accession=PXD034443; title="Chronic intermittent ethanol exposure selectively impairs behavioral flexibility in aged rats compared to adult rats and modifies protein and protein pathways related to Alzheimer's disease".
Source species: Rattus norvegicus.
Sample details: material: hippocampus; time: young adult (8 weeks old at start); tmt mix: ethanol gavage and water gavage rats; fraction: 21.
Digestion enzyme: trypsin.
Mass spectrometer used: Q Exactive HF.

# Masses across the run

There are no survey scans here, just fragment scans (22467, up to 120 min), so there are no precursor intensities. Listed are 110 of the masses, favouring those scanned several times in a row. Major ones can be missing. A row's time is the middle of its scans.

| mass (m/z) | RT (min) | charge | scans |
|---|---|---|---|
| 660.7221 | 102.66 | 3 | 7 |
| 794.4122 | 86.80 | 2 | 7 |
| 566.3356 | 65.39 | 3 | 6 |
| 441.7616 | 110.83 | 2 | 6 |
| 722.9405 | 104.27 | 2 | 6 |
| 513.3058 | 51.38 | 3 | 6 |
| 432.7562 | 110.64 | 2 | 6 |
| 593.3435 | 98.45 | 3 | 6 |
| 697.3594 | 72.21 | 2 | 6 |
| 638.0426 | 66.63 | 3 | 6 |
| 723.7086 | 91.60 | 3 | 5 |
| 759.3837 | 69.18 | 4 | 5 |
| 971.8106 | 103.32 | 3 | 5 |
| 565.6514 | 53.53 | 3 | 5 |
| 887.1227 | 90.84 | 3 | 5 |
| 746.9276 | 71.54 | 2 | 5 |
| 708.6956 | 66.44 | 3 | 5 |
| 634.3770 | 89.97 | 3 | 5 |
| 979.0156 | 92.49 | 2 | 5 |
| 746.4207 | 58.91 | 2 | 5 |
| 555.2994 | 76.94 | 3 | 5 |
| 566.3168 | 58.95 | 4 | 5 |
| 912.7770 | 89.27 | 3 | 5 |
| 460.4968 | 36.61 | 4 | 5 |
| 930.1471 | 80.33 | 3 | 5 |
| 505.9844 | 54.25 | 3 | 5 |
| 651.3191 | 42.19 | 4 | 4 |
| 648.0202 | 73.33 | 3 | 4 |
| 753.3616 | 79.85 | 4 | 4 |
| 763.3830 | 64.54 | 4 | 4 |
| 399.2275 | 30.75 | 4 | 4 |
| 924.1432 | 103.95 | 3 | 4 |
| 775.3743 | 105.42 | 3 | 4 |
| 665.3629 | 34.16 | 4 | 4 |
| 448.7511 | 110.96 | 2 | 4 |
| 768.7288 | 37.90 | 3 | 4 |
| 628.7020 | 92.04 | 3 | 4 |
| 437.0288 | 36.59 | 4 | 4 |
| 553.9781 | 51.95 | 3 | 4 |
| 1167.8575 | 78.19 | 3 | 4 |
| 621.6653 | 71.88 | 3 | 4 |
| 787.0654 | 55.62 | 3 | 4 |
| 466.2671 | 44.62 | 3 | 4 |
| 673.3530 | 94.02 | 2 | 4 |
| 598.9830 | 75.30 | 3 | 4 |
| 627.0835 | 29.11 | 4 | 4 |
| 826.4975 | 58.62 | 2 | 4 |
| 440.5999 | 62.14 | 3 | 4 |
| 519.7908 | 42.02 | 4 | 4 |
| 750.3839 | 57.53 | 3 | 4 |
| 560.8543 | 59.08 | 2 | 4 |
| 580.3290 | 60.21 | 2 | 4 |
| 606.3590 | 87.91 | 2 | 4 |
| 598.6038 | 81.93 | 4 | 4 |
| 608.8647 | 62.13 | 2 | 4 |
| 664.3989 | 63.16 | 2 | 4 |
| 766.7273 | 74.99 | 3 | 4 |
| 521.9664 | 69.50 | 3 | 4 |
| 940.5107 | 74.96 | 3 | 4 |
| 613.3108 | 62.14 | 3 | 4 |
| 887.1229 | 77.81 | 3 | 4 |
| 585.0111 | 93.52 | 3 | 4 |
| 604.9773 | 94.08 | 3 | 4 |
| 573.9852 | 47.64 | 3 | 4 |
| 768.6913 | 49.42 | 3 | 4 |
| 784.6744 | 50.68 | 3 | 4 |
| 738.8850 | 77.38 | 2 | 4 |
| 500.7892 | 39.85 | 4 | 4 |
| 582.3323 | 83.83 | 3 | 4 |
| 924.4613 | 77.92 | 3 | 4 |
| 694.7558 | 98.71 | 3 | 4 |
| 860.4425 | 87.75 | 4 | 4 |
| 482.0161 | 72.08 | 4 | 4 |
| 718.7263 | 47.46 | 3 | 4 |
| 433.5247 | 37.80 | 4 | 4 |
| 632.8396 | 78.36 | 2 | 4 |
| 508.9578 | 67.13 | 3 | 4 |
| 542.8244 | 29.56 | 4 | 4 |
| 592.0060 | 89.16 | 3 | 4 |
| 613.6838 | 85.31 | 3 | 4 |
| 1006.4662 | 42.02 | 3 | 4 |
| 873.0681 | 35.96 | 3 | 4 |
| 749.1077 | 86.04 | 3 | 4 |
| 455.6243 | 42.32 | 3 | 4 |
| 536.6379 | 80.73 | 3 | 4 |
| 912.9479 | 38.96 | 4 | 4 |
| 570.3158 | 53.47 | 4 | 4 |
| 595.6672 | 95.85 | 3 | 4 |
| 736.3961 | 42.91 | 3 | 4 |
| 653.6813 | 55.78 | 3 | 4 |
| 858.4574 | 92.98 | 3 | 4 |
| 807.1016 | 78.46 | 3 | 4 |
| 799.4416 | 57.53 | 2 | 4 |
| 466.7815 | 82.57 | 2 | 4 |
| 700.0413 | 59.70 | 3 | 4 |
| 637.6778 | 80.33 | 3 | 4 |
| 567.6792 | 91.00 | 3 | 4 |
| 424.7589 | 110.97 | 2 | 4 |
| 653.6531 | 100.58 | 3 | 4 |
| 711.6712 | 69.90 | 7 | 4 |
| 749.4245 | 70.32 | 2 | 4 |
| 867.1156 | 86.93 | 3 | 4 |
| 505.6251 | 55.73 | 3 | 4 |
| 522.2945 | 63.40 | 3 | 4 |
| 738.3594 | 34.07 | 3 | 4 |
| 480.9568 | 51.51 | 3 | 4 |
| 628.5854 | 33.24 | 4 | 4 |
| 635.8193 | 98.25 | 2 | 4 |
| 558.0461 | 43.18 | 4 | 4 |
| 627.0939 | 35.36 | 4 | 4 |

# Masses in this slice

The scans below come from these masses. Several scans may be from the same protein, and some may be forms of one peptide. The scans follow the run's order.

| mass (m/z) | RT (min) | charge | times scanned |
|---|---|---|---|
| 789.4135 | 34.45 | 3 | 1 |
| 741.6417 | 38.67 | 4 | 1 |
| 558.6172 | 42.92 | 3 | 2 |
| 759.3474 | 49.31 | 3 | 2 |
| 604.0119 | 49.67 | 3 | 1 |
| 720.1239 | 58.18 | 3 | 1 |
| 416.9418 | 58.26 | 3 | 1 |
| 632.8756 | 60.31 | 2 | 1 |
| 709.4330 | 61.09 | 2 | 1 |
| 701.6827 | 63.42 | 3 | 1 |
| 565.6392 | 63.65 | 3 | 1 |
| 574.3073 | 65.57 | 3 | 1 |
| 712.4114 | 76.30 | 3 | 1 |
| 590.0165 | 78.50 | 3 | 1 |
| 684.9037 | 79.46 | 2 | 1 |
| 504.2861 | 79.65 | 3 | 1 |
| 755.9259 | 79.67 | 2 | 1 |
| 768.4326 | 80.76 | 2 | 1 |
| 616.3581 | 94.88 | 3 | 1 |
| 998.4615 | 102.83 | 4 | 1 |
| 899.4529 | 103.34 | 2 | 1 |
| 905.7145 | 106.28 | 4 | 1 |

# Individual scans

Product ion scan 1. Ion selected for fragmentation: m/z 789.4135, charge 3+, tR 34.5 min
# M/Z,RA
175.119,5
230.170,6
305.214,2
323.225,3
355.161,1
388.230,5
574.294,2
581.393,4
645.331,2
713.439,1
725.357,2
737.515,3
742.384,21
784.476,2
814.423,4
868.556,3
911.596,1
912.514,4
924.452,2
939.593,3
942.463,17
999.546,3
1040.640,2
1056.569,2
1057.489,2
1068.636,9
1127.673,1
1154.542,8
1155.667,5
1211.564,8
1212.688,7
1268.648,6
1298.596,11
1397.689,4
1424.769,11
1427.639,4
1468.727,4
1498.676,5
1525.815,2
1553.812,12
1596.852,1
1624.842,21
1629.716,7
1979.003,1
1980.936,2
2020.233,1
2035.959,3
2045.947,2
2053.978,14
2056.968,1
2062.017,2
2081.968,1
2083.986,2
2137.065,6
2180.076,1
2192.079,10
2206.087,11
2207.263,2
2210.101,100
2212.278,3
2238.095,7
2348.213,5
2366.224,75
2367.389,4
Peak identities:
- y1 +R, 175.12
- y4 +AAA, 388.23
- y6 +GE, 574.29
- y7 +A, 645.33
- y8 +P, 742.38
- y10 +EA, 942.46
- y11 +D, 1057.49
- y12 +P, 1154.54
- y13 +G, 1211.56
- y14 +S, 1298.60
- y15 +E, 1427.64
- y16 +A, 1498.68
- y17 +M, 1629.72
- b1 +(+304.21)-K(+304.21), 737.52
- b2 +M, 868.56
- b3 +A, 939.59
- b4 +E, 1068.64
- b5 +S, 1155.67
- b6 +G, 1212.69
- b8 +PD, 1424.77
- b9 +E, 1553.81
- b10 +A, 1624.84
- b14, 1979.00
- y8-17, 725.36
- y10-18, 924.45
- a3, 911.60
- a4, 1040.64
- a5, 1127.67
- a9, 1525.82
- a10, 1596.85
- prec, 2366.22
- internal-PAGE, 355.16
- intact tag, 305.21
Putative IDs: {"(+304.21)-K(+304.21)MAESGPDEAPAGEAAAR": "99%"}
From: Oxidation resistance protein 1 (Oxr1, Q4V8B0)

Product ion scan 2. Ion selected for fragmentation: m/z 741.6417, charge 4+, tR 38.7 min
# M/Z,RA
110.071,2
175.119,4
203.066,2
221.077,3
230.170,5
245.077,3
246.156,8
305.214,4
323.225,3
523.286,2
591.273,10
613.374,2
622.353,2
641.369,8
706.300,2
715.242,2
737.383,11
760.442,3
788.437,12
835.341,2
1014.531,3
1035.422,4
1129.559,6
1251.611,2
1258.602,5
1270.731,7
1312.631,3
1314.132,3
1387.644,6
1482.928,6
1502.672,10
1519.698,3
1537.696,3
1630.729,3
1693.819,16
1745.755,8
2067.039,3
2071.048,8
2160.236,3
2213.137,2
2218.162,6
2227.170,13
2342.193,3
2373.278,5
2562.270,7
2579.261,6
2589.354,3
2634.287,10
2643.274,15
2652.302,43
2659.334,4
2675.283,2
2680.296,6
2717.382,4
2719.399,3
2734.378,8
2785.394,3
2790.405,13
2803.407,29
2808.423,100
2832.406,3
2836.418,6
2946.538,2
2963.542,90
Peak identities:
- y1 +R, 175.12
- y2 +A, 246.16
- y5 +SEE, 591.27
- y6 +D, 706.30
- y7 +E, 835.34
- y9 +AE, 1035.42
- y12 +PEK(+304.21), 1693.82
- y14 +TK(+304.21), 2227.17
- y15 +N(+0.98), 2342.19
- b2 +(+304.21)-SM, 523.29
- b3 +V, 622.35
- b4 +N(+0.98), 737.38
- b6 +TK(+304.21), 1270.73
- b13, 2373.28
- b15 +SE, 2589.35
- prec, 2963.54
- intact tag, 305.21
Putative IDs: {"(+304.21)-SMVN(+0.98)TK(+304.21)PEK(+304.21)AEEDSEEAR": "99%"}
From: Hsp90 co-chaperone Cdc37 (Cdc37, Q63692)

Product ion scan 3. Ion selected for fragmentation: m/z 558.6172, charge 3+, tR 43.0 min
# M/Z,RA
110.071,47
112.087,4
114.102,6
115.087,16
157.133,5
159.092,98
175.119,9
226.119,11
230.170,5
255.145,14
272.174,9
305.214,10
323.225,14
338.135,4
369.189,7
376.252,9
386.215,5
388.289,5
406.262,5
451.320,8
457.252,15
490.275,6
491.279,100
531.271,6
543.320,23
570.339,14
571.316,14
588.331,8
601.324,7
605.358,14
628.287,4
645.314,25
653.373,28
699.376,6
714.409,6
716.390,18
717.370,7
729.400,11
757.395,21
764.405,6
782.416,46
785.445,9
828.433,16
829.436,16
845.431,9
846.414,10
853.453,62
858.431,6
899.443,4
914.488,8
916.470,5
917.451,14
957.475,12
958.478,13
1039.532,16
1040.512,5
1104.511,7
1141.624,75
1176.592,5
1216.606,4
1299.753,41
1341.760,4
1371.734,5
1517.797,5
Peak identities:
- y1 +R, 175.12
- y2 +P, 272.17
- y3 +N, 386.22
- y4 +A, 457.25
- y5 +L, 570.34
- y6 +M(+15.99), 717.37
- y7 +E, 846.41
- y8 +A, 917.45
- b2 +(+304.21)-EH, 571.32
- b3 +W, 757.40
- b4 +A, 828.43
- b5 +E, 957.48
- b6 +M(+15.99), 1104.51
- y2-17, 255.15
- y3-17, 369.19
- y6-64, 653.37
- y7-64, 782.42
- y8-64, 853.45
- y8-18, 899.44
- y9-64, 1039.53
- y10-64, 1176.59
- b6-64, 1040.51
- a1, 406.26
- a2, 543.32
- a3, 729.40
- immonium H, 110.07
- immonium R-17, 112.09
- immonium W, 159.09
- intact tag, 305.21
- b4 M+1, 829.44
- b5 M+1, 958.48
Putative IDs: {"(+304.21)-EHWAEM(+15.99)LANPR": "99%"}
From: Synaptotagmin-3 (Syt3, P40748)

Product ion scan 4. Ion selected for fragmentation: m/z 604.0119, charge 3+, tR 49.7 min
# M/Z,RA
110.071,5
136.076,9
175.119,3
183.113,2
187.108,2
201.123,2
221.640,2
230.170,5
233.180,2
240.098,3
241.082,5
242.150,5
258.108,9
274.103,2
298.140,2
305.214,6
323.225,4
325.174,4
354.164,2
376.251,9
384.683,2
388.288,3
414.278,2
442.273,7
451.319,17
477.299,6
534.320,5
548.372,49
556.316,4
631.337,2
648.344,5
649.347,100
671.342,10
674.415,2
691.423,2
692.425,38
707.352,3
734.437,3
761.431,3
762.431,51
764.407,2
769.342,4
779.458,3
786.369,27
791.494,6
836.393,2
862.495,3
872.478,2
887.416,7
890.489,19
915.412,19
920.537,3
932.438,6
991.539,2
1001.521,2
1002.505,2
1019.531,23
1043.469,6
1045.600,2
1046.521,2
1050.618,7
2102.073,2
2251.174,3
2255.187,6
Peak identities:
- y1 +K(+304.21), 451.32
- y2 +P, 548.37
- y4 +SG, 692.43
- y5 +V, 791.49
- y6 +E, 920.54
- b1 +(+304.21)-A, 376.25
- b2 +T, 477.30
- b3 +G, 534.32
- b4 +N(+0.98), 649.35
- b5 +L, 762.43
- b6 +Q, 890.49
- b7 +E, 1019.53
- y4-18, 674.42
- b4-18, 631.34
- b6-18, 872.48
- b7-18, 1001.52
- b7-17, 1002.51
- a5, 734.44
- a6, 862.50
- a7, 991.54
- internal-VS, 187.11
- internal-QE-18, 240.10
- internal-LQ, 242.15
- internal-QE, 258.11
- internal-TGN(+0.98), 274.10
- intact tag, 305.21
Putative IDs: {"(+304.21)-ATGN(+0.98)LQEVSGPK(+304.21)": "99%"}
From: Oxidation resistance protein 1 (Oxr1, Q4V8B0)

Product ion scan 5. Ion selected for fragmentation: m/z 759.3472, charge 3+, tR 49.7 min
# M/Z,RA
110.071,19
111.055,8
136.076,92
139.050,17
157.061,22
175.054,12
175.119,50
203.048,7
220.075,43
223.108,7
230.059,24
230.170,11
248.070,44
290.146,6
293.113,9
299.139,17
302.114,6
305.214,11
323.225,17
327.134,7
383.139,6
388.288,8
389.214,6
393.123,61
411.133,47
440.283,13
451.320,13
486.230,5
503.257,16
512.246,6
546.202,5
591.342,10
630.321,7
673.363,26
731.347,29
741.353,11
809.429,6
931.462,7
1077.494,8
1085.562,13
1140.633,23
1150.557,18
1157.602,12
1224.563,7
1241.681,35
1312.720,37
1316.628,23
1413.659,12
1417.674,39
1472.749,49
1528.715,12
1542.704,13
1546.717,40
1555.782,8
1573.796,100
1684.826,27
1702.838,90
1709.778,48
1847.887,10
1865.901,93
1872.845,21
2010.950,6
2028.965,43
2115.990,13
Peak identities:
- y1 +R, 175.12
- y2 +D, 290.15
- y3 +V, 389.21
- y4 +N, 503.26
- y6 +GL, 673.36
- y4-17, 486.23
- immonium Y, 136.08
- intact tag, 305.21
Putative IDs: {"(+304.21)-C(+57.02)SYYETC(+57.02)ATYGLNVDR": "90%"}
From: Arf-GAP with GTPase, ANK repeat and PH domain-containing protein 2 (Agap2, Q8CGU4)

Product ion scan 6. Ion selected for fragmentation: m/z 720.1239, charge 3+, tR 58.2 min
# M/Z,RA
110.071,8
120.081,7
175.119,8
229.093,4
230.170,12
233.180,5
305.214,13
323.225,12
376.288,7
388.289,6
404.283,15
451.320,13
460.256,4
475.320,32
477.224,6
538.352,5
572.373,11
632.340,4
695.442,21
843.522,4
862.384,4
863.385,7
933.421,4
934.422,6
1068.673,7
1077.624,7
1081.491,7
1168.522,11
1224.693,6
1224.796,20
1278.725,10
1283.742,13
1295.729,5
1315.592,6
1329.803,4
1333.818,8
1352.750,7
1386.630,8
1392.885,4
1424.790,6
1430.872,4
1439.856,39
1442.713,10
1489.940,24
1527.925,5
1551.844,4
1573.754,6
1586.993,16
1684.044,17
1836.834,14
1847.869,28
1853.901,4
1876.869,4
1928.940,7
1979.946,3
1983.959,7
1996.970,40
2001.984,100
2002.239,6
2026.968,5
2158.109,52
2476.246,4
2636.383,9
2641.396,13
Peak identities:
- y1 +K(+304.21), 451.32
- y3 +PF, 695.44
- y5 +PK(+304.21), 1224.80
- y7 +PA, 1392.89
- y8 +P, 1489.94
- y9 +P, 1586.99
- y10 +P, 1684.04
- b1 +(+304.21)-V, 404.28
- b2 +A, 475.32
- b3 +P, 572.37
- a1, 376.29
- internal-PPPPA, 460.26
- immonium F, 120.08
- intact tag, 305.21
Putative IDs: {"(+304.21)-VAPPPPAPK(+304.21)PFK(+304.21)": "99%"}
From: Arf-GAP with GTPase, ANK repeat and PH domain-containing protein 2 (Agap2, Q8CGU4)

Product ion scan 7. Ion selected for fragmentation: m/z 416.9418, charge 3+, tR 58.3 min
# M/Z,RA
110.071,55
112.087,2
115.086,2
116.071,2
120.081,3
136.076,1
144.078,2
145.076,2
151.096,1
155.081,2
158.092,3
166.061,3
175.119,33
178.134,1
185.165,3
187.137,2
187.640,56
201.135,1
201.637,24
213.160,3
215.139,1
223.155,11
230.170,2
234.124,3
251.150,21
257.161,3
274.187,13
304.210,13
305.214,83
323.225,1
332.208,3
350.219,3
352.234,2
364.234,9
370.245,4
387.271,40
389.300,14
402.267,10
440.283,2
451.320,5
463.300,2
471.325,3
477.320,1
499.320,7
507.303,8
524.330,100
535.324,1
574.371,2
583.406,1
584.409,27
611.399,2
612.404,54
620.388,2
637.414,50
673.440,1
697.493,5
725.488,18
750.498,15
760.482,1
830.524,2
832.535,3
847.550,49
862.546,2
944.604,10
Peak identities: no assignments
Putative IDs: none found

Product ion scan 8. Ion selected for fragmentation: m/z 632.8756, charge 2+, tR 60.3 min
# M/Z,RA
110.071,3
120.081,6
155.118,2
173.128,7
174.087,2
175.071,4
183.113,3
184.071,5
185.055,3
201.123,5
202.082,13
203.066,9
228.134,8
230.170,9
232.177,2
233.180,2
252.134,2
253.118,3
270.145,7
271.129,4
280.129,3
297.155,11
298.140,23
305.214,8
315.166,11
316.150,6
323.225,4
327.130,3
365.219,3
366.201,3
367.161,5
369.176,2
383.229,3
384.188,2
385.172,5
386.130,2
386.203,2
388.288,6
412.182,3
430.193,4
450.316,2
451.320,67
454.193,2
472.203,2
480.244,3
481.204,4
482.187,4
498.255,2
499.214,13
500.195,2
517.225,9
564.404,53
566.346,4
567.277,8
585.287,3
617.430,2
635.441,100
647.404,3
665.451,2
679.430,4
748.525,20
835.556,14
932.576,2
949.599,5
Peak identities:
- y1 +K(+304.21), 451.32
- y2 +L, 564.40
- y3 +A, 635.44
- y4 +I, 748.53
- y5 +S, 835.56
- y6 +N, 949.60
- b2 +DS, 203.07
- b3 +L, 316.15
- b4 +N, 430.19
- b5 +S, 517.23
- y3-18, 617.43
- y6-17, 932.58
- b2-18, 185.06
- b3-18, 298.14
- b4-18, 412.18
- b5-18, 499.21
- b5-17, 500.20
- a2, 175.07
- internal-SL-28, 173.13
- internal-NS-28, 174.09
- internal-SL-18, 183.11
- internal-NS-18, 184.07
- internal-SL, 201.12
- internal-NS, 202.08
- internal-LN, 228.13
- internal-SLN-18, 297.16
- internal-SLN, 315.17
- internal-NSIA, 386.20
- intact tag, 305.21
Putative IDs: {"DSLNSIALK(+304.21)": "99%"}
From: Oxidation resistance protein 1 (Oxr1, Q4V8B0)

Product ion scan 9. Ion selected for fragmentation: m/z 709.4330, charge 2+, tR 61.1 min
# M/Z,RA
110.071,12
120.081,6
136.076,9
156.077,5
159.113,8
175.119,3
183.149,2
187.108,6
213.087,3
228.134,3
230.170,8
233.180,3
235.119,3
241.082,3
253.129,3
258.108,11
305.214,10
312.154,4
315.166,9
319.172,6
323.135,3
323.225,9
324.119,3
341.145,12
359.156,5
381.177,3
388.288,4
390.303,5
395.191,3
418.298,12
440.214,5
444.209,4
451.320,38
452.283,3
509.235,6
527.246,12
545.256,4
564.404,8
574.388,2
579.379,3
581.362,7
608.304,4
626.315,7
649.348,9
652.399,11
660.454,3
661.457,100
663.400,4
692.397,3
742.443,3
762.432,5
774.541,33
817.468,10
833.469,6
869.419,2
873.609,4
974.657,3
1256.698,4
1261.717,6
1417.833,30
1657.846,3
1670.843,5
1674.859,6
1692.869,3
Peak identities:
- y1 +K(+304.21), 451.32
- y2 +I, 564.40
- y3 +P, 661.46
- y4 +L, 774.54
- y5 +V, 873.61
- y6 +T, 974.66
- b2 +SV, 187.11
- b3 +Q, 315.17
- b4 +E, 444.21
- b5 +T, 545.26
- b5-18, 527.25
- b6-18, 626.32
- a2, 159.11
- internal-VQ, 228.13
- internal-QE, 258.11
- internal-QET-18, 341.15
- internal-QET, 359.16
- intact tag, 305.21
Putative IDs: {"SVQETVLPIK(+304.21)": "99%"}
From: Methyl-CpG-binding protein 2 (Mecp2, Q00566)

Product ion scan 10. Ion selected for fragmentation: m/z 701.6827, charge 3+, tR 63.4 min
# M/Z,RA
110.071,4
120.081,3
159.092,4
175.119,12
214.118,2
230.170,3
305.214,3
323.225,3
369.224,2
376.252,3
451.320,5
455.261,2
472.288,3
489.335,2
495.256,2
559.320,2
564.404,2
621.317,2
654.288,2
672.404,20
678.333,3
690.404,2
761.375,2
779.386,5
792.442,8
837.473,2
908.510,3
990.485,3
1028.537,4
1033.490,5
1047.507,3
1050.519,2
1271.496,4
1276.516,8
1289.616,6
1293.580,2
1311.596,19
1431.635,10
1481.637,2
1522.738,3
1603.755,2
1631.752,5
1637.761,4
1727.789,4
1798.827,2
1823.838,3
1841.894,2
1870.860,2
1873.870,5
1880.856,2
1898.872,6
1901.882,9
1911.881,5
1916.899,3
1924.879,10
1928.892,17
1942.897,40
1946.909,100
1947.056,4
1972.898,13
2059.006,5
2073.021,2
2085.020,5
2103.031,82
Peak identities:
- y1 +R, 175.12
- y4 +PLS, 472.29
- y5 +S, 559.32
- y6 +L, 672.40
- y10, 1028.54
- y12 +C(+57.02)T, 1289.62
- y16, 1727.79
- b1 +(+304.21)-A, 376.25
- b2 +L, 489.34
- b11, 1431.64
- b13 +LS, 1631.75
- b15 +PL, 1841.89
- y4-17, 455.26
- a13, 1603.76
- prec, 2103.03
- intact tag, 305.21
Putative IDs: {"(+304.21)-ALSTDC(+57.02)TPSGDLSPLSR with a sodium ion in place of a proton (+21.982 Da); the site is not settled": "90%"}
From: Arf-GAP with GTPase, ANK repeat and PH domain-containing protein 2 (Agap2, Q8CGU4)

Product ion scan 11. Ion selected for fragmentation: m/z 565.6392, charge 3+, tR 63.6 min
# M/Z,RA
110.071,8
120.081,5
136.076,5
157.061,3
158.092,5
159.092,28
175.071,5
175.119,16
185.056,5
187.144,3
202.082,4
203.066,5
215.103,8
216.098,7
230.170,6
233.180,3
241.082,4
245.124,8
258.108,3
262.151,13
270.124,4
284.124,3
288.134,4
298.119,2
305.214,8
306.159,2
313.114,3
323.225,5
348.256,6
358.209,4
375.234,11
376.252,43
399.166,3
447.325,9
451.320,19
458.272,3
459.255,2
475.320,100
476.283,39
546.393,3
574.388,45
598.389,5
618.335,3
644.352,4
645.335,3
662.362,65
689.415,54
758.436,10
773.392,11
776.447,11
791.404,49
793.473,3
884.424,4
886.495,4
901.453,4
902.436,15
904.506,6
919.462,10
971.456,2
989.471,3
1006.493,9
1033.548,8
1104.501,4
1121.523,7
Peak identities:
- y1 +R, 175.12
- y2 +S, 262.15
- y3 +L, 375.23
- y4 +T, 476.28
- y5 +W, 662.36
- y6 +E, 791.40
- y7 +Q, 919.46
- y8 +S, 1006.49
- y9 +N(+0.98), 1121.52
- b1 +(+304.21)-A, 376.25
- b2 +V, 475.32
- b3 +V, 574.39
- b4 +N(+0.98), 689.42
- b5 +S, 776.45
- b6 +Q, 904.51
- b7 +E, 1033.55
- y1-17, 158.09
- y2-17, 245.12
- y3-17, 358.21
- y4-18, 458.27
- y4-17, 459.26
- y5-18, 644.35
- y5-17, 645.34
- y6-18, 773.39
- y7-18, 901.45
- y7-17, 902.44
- y8-17, 989.47
- y9-17, 1104.50
- b5-18, 758.44
- b6-18, 886.50
- a1, 348.26
- a2, 447.33
- a3, 546.39
- internal-N(+0.98)S-28, 175.07
- internal-N(+0.98)S-18, 185.06
- internal-N(+0.98)S, 203.07
- internal-VN(+0.98), 215.10
- internal-SQ, 216.10
- internal-QE, 258.11
- internal-WT-18, 270.12
- internal-WT, 288.13
- immonium W, 159.09
- intact tag, 305.21
Putative IDs: {"(+304.21)-AVVN(+0.98)SQEWTLSR": "99%"}
From: Arf-GAP with GTPase, ANK repeat and PH domain-containing protein 2 (Agap2, Q8CGU4)

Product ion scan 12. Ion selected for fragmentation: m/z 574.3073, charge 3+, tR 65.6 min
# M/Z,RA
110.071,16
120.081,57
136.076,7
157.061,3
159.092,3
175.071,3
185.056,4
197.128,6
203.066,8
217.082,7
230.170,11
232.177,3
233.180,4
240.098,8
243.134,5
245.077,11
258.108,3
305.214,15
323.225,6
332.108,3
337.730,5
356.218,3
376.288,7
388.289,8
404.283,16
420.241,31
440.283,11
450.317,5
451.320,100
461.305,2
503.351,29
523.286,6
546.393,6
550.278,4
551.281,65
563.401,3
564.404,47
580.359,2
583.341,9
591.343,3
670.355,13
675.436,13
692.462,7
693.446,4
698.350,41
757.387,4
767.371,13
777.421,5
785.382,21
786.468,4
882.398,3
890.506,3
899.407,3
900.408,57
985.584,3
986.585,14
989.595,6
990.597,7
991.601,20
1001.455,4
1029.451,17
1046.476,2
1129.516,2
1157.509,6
Peak identities:
- y1 +K(+304.21), 451.32
- y2 +L, 564.40
- y3 +Q, 692.46
- b1 +(+304.21)-D, 420.24
- b2 +M, 551.28
- b3 +F, 698.35
- b4 +S, 785.38
- b5 +D, 900.41
- b6 +E, 1029.45
- b7 +Q, 1157.51
- y2-18, 546.39
- y3-17, 675.44
- b4-18, 767.37
- b5-18, 882.40
- a2, 523.29
- a3, 670.36
- a4, 757.39
- a6, 1001.46
- a7, 1129.52
- internal-SD-28, 175.07
- internal-SD-18, 185.06
- internal-SD, 203.07
- internal-DE-28, 217.08
- internal-EQ-18, 240.10
- internal-DE, 245.08
- internal-EQ, 258.11
- internal-SDE, 332.11
- immonium F, 120.08
- intact tag, 305.21
Putative IDs: {"(+304.21)-DMFSDEQLK(+304.21)": "99%"}
From: Rho guanine nucleotide exchange factor 9 (Arhgef9, Q9QX73)

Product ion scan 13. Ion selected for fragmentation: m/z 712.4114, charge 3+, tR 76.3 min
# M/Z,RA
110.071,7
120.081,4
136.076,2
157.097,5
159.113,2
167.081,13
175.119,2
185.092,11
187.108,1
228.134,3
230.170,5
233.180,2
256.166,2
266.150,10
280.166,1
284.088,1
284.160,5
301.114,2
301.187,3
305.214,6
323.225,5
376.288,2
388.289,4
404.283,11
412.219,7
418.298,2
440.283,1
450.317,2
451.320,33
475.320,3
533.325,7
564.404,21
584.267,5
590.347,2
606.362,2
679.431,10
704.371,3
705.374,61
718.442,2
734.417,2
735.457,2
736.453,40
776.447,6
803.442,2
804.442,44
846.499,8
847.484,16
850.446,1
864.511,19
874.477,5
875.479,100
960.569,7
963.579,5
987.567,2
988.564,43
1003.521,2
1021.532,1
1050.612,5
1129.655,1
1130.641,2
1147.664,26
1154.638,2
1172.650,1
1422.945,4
Peak identities:
- y1 +K(+304.21), 451.32
- y2 +L, 564.40
- y3 +D, 679.43
- y4 +G, 736.45
- y5 +Q, 864.51
- y6 +V, 963.58
- y7 +S, 1050.61
- y8 +P, 1147.66
- b1 +(+304.21)-V, 404.28
- b2 +E, 533.33
- b3 +G, 590.35
- b4 +D, 705.37
- b5 +V, 804.44
- b6 +A, 875.48
- b7 +L, 988.56
- b9 +PS, 1172.65
- y4-18, 718.44
- y5-18, 846.50
- y5-17, 847.48
- y8-18, 1129.66
- y8-17, 1130.64
- b9-18, 1154.64
- a1, 376.29
- a5, 776.45
- a7, 960.57
- internal-PS-28, 157.10
- internal-SV-28, 159.11
- internal-PS-18, 167.08
- internal-PS, 185.09
- internal-SV, 187.11
- internal-VQ, 228.13
- internal-PSV-18, 266.15
- internal-PSV, 284.16
- internal-QGD, 301.11
- internal-PSVQ, 412.22
- internal-PSVQGD, 584.27
- intact tag, 305.21
Putative IDs: {"(+304.21)-VEGDVALPSVQGDLK(+304.21)": "99%"}
From: AHNAK nucleoprotein 2 (Ahnak2, A0A8I6AAE1)

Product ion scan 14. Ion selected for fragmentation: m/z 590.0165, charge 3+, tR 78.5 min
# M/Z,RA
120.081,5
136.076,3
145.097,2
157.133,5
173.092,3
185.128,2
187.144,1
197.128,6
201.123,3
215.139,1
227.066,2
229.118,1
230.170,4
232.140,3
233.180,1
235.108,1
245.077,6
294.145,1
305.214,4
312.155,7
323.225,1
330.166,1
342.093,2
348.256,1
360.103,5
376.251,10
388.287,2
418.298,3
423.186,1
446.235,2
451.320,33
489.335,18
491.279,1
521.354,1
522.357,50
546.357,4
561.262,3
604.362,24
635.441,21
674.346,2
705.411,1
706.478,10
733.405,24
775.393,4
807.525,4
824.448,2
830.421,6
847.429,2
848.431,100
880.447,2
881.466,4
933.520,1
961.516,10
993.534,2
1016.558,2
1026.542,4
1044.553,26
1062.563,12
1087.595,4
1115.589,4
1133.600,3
Peak identities:
- y1 +K(+304.21), 451.32
- y2 +A, 522.36
- y3 +L, 635.44
- y4 +A, 706.48
- y5 +T, 807.53
- b1 +(+304.21)-A, 376.25
- b2 +I, 489.34
- b3 +D, 604.36
- b4 +E, 733.41
- b5 +D, 848.43
- b6 +L, 961.52
- b7 +T, 1062.56
- b8 +A, 1133.60
- b5-18, 830.42
- b7-18, 1044.55
- b8-18, 1115.59
- a1, 348.26
- a4, 705.41
- a6, 933.52
- internal-TA-28, 145.10
- internal-AL-28, 157.13
- internal-TA, 173.09
- internal-AL, 185.13
- internal-LT-28, 187.14
- internal-LT-18, 197.13
- internal-ID-28, 201.12
- internal-LT, 215.14
- internal-DE-18, 227.07
- internal-ID, 229.12
- internal-DE, 245.08
- internal-DLT-18, 312.16
- internal-DLT, 330.17
- internal-DED-18, 342.09
- internal-DED, 360.10
- intact tag, 305.21
Putative IDs: {"(+304.21)-AIDEDLTALAK(+304.21)": "99%"}
From: non-specific serine/threonine protein kinase (Tnik, A0A0G2K490)

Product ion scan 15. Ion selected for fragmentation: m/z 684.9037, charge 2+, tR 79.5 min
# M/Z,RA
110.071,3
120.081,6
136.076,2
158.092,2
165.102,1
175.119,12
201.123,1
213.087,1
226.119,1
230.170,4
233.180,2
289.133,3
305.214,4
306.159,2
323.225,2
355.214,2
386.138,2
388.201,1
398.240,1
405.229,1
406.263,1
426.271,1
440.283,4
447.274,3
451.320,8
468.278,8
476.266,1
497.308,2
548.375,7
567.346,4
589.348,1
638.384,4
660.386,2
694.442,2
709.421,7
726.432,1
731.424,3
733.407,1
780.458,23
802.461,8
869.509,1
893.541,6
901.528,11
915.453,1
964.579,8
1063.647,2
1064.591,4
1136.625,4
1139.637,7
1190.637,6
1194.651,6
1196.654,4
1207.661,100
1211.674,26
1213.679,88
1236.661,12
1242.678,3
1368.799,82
Peak identities:
- y1 +R, 175.12
- y2 +M, 306.16
- y3 +V, 405.23
- y4 +A, 476.27
- y5 +L, 589.35
- y6 +A, 660.39
- y7 +A, 731.42
- y8 +A, 802.46
- y9 +V, 901.53
- b1 +(+304.21)-Y, 468.28
- b2 +V, 567.35
- b3 +A, 638.38
- b4 +A, 709.42
- b5 +A, 780.46
- b6 +L, 893.54
- b7 +A, 964.58
- b8 +V, 1063.65
- y1-17, 158.09
- y2-17, 289.13
- y3-17, 388.20
- a1, 440.28
- prec, 1368.80
- immonium Y, 136.08
- intact tag, 305.21
Putative IDs: {"(+304.21)-YVAAALAVMR": "99%"}
From: Rho guanine nucleotide exchange factor 9 (Arhgef9, Q9QX73)

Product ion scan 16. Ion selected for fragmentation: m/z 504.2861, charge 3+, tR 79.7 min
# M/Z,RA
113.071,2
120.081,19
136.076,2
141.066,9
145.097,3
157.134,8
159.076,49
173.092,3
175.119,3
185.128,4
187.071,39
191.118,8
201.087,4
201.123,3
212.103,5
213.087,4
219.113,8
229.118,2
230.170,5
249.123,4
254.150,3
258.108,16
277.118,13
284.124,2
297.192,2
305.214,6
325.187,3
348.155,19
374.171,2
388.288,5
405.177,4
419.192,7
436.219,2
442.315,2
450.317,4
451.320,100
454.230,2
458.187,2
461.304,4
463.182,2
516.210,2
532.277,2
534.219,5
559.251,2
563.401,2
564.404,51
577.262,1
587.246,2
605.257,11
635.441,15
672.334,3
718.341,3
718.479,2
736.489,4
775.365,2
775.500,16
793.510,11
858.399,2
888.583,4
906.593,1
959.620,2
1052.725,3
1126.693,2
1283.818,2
Peak identities:
- y1 +K(+304.21), 451.32
- y2 +L, 564.40
- y3 +A, 635.44
- y4 +T, 736.49
- y5 +G, 793.51
- y6 +L, 906.59
- b2 +DA, 187.07
- b3 +A, 258.11
- b4 +F, 405.18
- b5 +E, 534.22
- b6 +A, 605.26
- b7 +L, 718.34
- b8 +G, 775.37
- y4-18, 718.48
- y5-18, 775.50
- y6-18, 888.58
- y7-18, 959.62
- b5-18, 516.21
- b6-18, 587.25
- b9-18, 858.40
- a2, 159.08
- a6, 577.26
- internal-TA-28, 145.10
- internal-AL-28, 157.13
- internal-TA, 173.09
- internal-AL, 185.13
- internal-AF-28, 191.12
- internal-EA, 201.09
- internal-AF, 219.11
- internal-FE-28, 249.12
- internal-FE, 277.12
- internal-AFE, 348.16
- internal-AAFE, 419.19
- immonium F, 120.08
- intact tag, 305.21
Putative IDs: {"DAAFEALGTALK(+304.21)": "99%"}
From: Cytoskeleton-associated protein 5 (Ckap5, A0A8I6ALB1)

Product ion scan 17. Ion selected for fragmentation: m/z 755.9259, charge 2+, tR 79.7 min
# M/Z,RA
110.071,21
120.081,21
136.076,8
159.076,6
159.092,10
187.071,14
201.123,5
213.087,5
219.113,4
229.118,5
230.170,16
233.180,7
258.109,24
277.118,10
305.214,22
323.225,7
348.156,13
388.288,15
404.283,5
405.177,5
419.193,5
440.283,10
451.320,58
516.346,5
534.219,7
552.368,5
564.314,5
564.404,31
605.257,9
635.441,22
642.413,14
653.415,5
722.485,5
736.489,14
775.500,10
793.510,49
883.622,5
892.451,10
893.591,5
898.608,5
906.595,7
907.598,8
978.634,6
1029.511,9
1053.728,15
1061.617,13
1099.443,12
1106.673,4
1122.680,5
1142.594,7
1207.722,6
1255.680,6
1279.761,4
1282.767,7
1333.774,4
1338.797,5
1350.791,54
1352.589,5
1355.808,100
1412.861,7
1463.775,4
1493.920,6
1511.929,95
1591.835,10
The same neutral mass as scan 16, in a different charge state and at about the same time. Shared peaks include that scan's b5, b6, y1, y2, y3, y4, y5 and y6.
Peak identities:
- y1 +K(+304.21), 451.32
- y2 +L, 564.40
- y3 +A, 635.44
- y4 +T, 736.49
- y5 +G, 793.51
- y6 +L, 906.60
- y8 +EA, 1106.67
- b2 +DA, 187.07
- b3 +A, 258.11
- b4 +F, 405.18
- b5 +E, 534.22
- b6 +A, 605.26
- y5-18, 775.50
- a2, 159.08
- internal-AFE, 348.16
- internal-AAFE, 419.19
- immonium F, 120.08
- intact tag, 305.21
Putative IDs: {"DAAFEALGTALK(+304.21)": "99%"}
From: Cytoskeleton-associated protein 5 (Ckap5, A0A8I6ALB1)

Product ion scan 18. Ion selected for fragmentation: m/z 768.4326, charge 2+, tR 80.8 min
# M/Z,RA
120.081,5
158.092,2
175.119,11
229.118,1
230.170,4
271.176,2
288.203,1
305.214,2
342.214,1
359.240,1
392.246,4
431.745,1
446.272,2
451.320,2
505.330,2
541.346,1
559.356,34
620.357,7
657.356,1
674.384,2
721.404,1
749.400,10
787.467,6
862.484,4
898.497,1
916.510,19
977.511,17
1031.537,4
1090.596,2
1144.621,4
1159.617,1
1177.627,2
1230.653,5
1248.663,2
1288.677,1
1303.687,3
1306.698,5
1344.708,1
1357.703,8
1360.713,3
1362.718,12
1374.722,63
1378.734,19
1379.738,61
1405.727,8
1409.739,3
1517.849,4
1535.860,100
Peak identities:
- y1 +R, 175.12
- y2 +L, 288.20
- y3 +A, 359.24
- y4 +S, 446.27
- y5 +L, 559.36
- y6 +D, 674.38
- y7 +I, 787.47
- y8 +E, 916.51
- y9 +D, 1031.54
- y10 +L, 1144.62
- b1 +(+304.21)-S, 392.25
- b2 +L, 505.33
- b3 +D, 620.36
- b4 +E, 749.40
- b5 +I, 862.48
- b6 +D, 977.51
- b7 +L, 1090.60
- b8 +S, 1177.63
- b9 +A, 1248.66
- y1-17, 158.09
- y2-17, 271.18
- y3-17, 342.21
- y5-18, 541.35
- y6-17, 657.36
- y8-18, 898.50
- b8-18, 1159.62
- b9-18, 1230.65
- a4, 721.40
- prec, 1535.86
- intact tag, 305.21
Putative IDs: {"(+304.21)-SLDEIDLSALR": "99%"}
From: non-specific serine/threonine protein kinase (Tnik, A0A0G2K490)

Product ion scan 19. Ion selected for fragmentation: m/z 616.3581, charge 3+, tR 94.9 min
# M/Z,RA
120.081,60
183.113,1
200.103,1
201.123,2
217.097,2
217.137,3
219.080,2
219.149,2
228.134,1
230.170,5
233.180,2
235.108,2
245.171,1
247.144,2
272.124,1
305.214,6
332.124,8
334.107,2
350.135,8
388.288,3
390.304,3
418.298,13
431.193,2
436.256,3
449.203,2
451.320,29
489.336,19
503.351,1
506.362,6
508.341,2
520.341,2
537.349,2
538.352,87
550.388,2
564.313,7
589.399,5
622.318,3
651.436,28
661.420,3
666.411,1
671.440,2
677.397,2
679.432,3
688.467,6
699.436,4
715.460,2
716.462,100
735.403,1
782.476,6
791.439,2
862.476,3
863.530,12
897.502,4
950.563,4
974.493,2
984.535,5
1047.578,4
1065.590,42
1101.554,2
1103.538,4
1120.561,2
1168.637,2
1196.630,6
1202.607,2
Peak identities:
- y1 +K(+304.21), 451.32
- y2 +S, 538.35
- y3 +I, 651.44
- y4 +M, 782.48
- y5 +D, 897.50
- y6 +S, 984.54
- b1 +(+304.21)-L, 418.30
- b2 +A, 489.34
- b4 +QV, 716.46
- b5 +F, 863.53
- b6 +S, 950.56
- b7 +D, 1065.59
- b8 +M, 1196.63
- y2-18, 520.34
- b4-17, 699.44
- b7-18, 1047.58
- a1, 390.30
- a3, 589.40
- a4, 688.47
- a8, 1168.64
- internal-IS-18, 183.11
- internal-AQ, 200.10
- internal-IS, 201.12
- internal-FS-18, 217.10
- internal-VF-28, 219.15
- internal-QV, 228.13
- internal-FS, 235.11
- internal-VF, 247.14
- internal-FSD-18, 332.12
- internal-SDM, 334.11
- internal-FSD, 350.14
- internal-VFSD, 449.20
- immonium F, 120.08
- intact tag, 305.21
Putative IDs: {"(+304.21)-LAQVFSDMISK(+304.21)": "99%"}
From: Transferrin receptor protein 1 (Tfrc, Q99376)

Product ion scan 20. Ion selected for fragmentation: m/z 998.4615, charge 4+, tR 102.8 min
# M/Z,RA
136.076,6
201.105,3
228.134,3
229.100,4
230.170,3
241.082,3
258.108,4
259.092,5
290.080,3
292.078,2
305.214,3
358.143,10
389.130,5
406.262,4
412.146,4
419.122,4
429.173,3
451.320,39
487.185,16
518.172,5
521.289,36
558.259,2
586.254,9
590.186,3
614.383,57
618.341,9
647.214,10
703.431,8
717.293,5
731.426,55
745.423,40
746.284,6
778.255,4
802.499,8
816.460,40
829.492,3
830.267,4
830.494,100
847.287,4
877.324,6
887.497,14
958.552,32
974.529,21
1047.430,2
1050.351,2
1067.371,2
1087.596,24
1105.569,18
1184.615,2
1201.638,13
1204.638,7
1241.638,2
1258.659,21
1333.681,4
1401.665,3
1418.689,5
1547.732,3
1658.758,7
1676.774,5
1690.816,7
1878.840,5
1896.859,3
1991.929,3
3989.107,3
Peak identities:
- y1 +K(+304.21), 451.32
- y2 +Y, 614.38
- y3 +M, 745.42
- y4 +A, 816.46
- y5 +A, 887.50
- y6 +S, 974.53
- y7 +M, 1105.57
- y8 +V, 1204.64
- y9 +E, 1333.68
- y12 +PME, 1690.82
- b1 +(+304.21)-T, 406.26
- b2 +D, 521.29
- b3 +P, 618.34
- b4 +L, 731.43
- b5 +V, 830.49
- b6 +Q, 958.55
- b7 +E, 1087.60
- b8 +N, 1201.64
- b9 +G, 1258.66
- b10 +C(+57.02), 1418.69
- b11 +E, 1547.73
- b12 +E, 1676.77
- b14 +YG, 1896.86
- b8-17, 1184.62
- b9-17, 1241.64
- b10-17, 1401.67
- b12-18, 1658.76
- b14-18, 1878.84
- b15-18, 1991.93
- a4, 703.43
- a5, 802.50
- internal-PM-28, 201.11
- internal-VQ, 228.13
- internal-PM, 229.10
- internal-EE-18, 241.08
- internal-QE, 258.11
- internal-EE, 259.09
- internal-C(+57.02)E, 290.08
- internal-MC(+57.02), 292.08
- internal-PME, 358.14
- internal-MC(+57.02)P, 389.13
- internal-C(+57.02)EE, 419.12
- internal-QENG, 429.17
- internal-PMEE, 487.19
- internal-C(+57.02)PME, 518.17
- internal-PMEEV, 586.25
- internal-PMEEVM, 717.29
- immonium Y, 136.08
- intact tag, 305.21
Putative IDs: {"(+304.21)-TDPLVQENGC(+57.02)EEYGIMC(+57.02)PMEEVMSAAMYK(+304.21)": "99%"}
From: Oxidation resistance protein 1 (Oxr1, Q4V8B0)

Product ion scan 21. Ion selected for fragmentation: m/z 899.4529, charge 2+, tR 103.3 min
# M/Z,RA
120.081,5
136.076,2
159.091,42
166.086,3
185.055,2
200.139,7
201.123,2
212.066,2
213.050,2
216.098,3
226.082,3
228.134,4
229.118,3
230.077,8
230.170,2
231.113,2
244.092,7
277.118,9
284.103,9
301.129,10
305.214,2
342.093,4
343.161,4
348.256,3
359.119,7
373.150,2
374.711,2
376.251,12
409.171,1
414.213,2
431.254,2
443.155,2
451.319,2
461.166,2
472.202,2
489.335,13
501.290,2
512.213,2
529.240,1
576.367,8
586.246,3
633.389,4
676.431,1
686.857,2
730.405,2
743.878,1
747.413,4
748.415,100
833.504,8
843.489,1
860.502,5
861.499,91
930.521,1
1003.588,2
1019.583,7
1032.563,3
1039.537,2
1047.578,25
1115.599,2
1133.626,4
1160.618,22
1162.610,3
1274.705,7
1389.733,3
Peak identities:
- y1 +F, 166.09
- y3 +NE, 409.17
- b1 +(+304.21)-A, 376.25
- b2 +L, 489.34
- b3 +S, 576.37
- b4 +G, 633.39
- b5 +D, 748.42
- b6 +I, 861.50
- b7 +W, 1047.58
- b9 +NI, 1274.71
- b10 +D, 1389.73
- y2-18, 277.12
- b5-18, 730.41
- b6-18, 843.49
- a1, 348.26
- a6, 833.50
- a7, 1019.58
- internal-NI-28, 200.14
- internal-LS, 201.12
- internal-NE-28, 216.10
- internal-NE-18, 226.08
- internal-NI, 228.13
- internal-DI, 229.12
- internal-DN, 230.08
- internal-NE, 244.09
- internal-WN, 301.13
- internal-NID, 343.16
- internal-DNE, 359.12
- internal-IWN, 414.21
- internal-IDNE, 472.20
- internal-DIWN, 529.24
- immonium F, 120.08
- immonium W, 159.09
- intact tag, 305.21
Putative IDs: {"(+304.21)-ALSGDIWNIDNEF": "99%"}
From: Transferrin receptor protein 1 (Tfrc, Q99376)

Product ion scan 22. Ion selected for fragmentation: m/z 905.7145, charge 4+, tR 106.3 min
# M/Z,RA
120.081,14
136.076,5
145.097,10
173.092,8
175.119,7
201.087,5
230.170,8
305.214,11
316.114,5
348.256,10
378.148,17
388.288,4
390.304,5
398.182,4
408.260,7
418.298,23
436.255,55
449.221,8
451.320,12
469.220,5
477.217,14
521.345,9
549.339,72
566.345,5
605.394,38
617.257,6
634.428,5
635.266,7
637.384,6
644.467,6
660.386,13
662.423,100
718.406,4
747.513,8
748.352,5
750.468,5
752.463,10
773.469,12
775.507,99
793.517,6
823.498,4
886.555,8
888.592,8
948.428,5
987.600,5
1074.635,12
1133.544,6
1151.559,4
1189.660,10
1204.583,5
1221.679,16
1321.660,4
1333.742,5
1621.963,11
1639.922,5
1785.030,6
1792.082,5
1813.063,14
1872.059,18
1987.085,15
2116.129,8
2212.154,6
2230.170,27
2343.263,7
Peak identities:
- y1 +R, 175.12
- y5, 660.39
- y6 +I, 773.47
- y7 +L, 886.56
- y8 +T, 987.60
- y9 +S, 1074.64
- y10 +D, 1189.66
- y11 +K(+304.21), 1621.96
- y12 +Y, 1785.03
- y13 +S, 1872.06
- y14 +D, 1987.09
- y15 +E, 2116.13
- y16 +N, 2230.17
- y17 +L, 2343.26
- b2 +TA, 173.09
- b6, 635.27
- b7 +I, 748.35
- b9 +AE, 948.43
- y16-18, 2212.15
- b6-18, 617.26
- a2, 145.10
- internal-DEA, 316.11
- immonium F, 120.08
- immonium Y, 136.08
- intact tag, 305.21
Putative IDs: {"TAFDEAIAELDTLNEDSYK(+304.21)DSTLIMQLLR": "99%"}
From: 14-3-3 protein theta (Ywhaq, P68255)

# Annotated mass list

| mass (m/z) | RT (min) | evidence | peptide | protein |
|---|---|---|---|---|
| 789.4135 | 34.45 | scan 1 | (+304.21)-K(+304.21)MAESGPDEAPAGEAAAR | Oxr1 |
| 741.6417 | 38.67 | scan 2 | (+304.21)-SMVN(+0.98)TK(+304.21)PEK(+304.21)AEEDSEEAR | Cdc37 |
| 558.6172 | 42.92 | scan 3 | (+304.21)-EHWAEM(+15.99)LANPR | Syt3 |
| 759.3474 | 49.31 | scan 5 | (+304.21)-C(+57.02)SYYETC(+57.02)ATYGLNVDR | Agap2 |
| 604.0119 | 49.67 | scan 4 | (+304.21)-ATGN(+0.98)LQEVSGPK(+304.21) | Oxr1 |
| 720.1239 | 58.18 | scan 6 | (+304.21)-VAPPPPAPK(+304.21)PFK(+304.21) | Agap2 |
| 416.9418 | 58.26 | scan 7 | unlabelled | - |
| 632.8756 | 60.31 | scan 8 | DSLNSIALK(+304.21) | Oxr1 |
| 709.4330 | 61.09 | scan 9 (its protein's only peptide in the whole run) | SVQETVLPIK(+304.21) | Mecp2 (rests on one peptide) |
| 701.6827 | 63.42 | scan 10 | (+304.21)-ALSTDC(+57.02)TPSGDLSPLSR, carrying a sodium ion in place of a proton (+21.982 Da) at an undetermined site | Agap2 |
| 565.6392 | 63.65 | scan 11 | (+304.21)-AVVN(+0.98)SQEWTLSR | Agap2 |
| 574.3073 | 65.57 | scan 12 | (+304.21)-DMFSDEQLK(+304.21) | Arhgef9 |
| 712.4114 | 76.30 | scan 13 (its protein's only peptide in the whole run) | (+304.21)-VEGDVALPSVQGDLK(+304.21) | Ahnak2 (rests on one peptide) |
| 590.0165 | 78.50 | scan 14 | (+304.21)-AIDEDLTALAK(+304.21) | Tnik |
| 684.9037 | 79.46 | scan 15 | (+304.21)-YVAAALAVMR | Arhgef9 |
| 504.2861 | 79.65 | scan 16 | DAAFEALGTALK(+304.21) | Ckap5 |
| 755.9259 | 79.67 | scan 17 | DAAFEALGTALK(+304.21) | Ckap5 |
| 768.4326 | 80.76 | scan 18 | (+304.21)-SLDEIDLSALR | Tnik |
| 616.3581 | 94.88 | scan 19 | (+304.21)-LAQVFSDMISK(+304.21) | Tfrc |
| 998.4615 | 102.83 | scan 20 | (+304.21)-TDPLVQENGC(+57.02)EEYGIMC(+57.02)PMEEVMSAAMYK(+304.21) | Oxr1 |
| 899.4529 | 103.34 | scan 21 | (+304.21)-ALSGDIWNIDNEF | Tfrc |
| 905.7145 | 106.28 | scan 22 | TAFDEAIAELDTLNEDSYK(+304.21)DSTLIMQLLR | Ywhaq |

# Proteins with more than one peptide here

- Scans 1, 4, 8 and 20: 4 peptides of Oxidation resistance protein 1 (Oxr1, Q4V8B0). These scans cover residues 99-107, 240-268, 420-431 and 625-642 of its 839 residues.
- Scans 5, 6, 10 and 11: 4 peptides of Arf-GAP with GTPase, ANK repeat and PH domain-containing protein 2 (Agap2, Q8CGU4). These scans cover residues 180-191, 385-396, 536-551 and 800-816 of its 1186 residues.
- Scans 12 and 15: 2 peptides of Rho guanine nucleotide exchange factor 9 (Arhgef9, Q9QX73). These scans cover residues 145-153 and 276-285 of its 493 residues.
- Scans 14 and 18: 2 peptides of non-specific serine/threonine protein kinase (Tnik, A0A0G2K490). These scans cover residues 9-19 and 799-809 of its 1360 residues.
- Scans 19 and 21: 2 peptides of Transferrin receptor protein 1 (Tfrc, Q99376). These scans cover residues 430-440 and 749-761 of its 761 residues.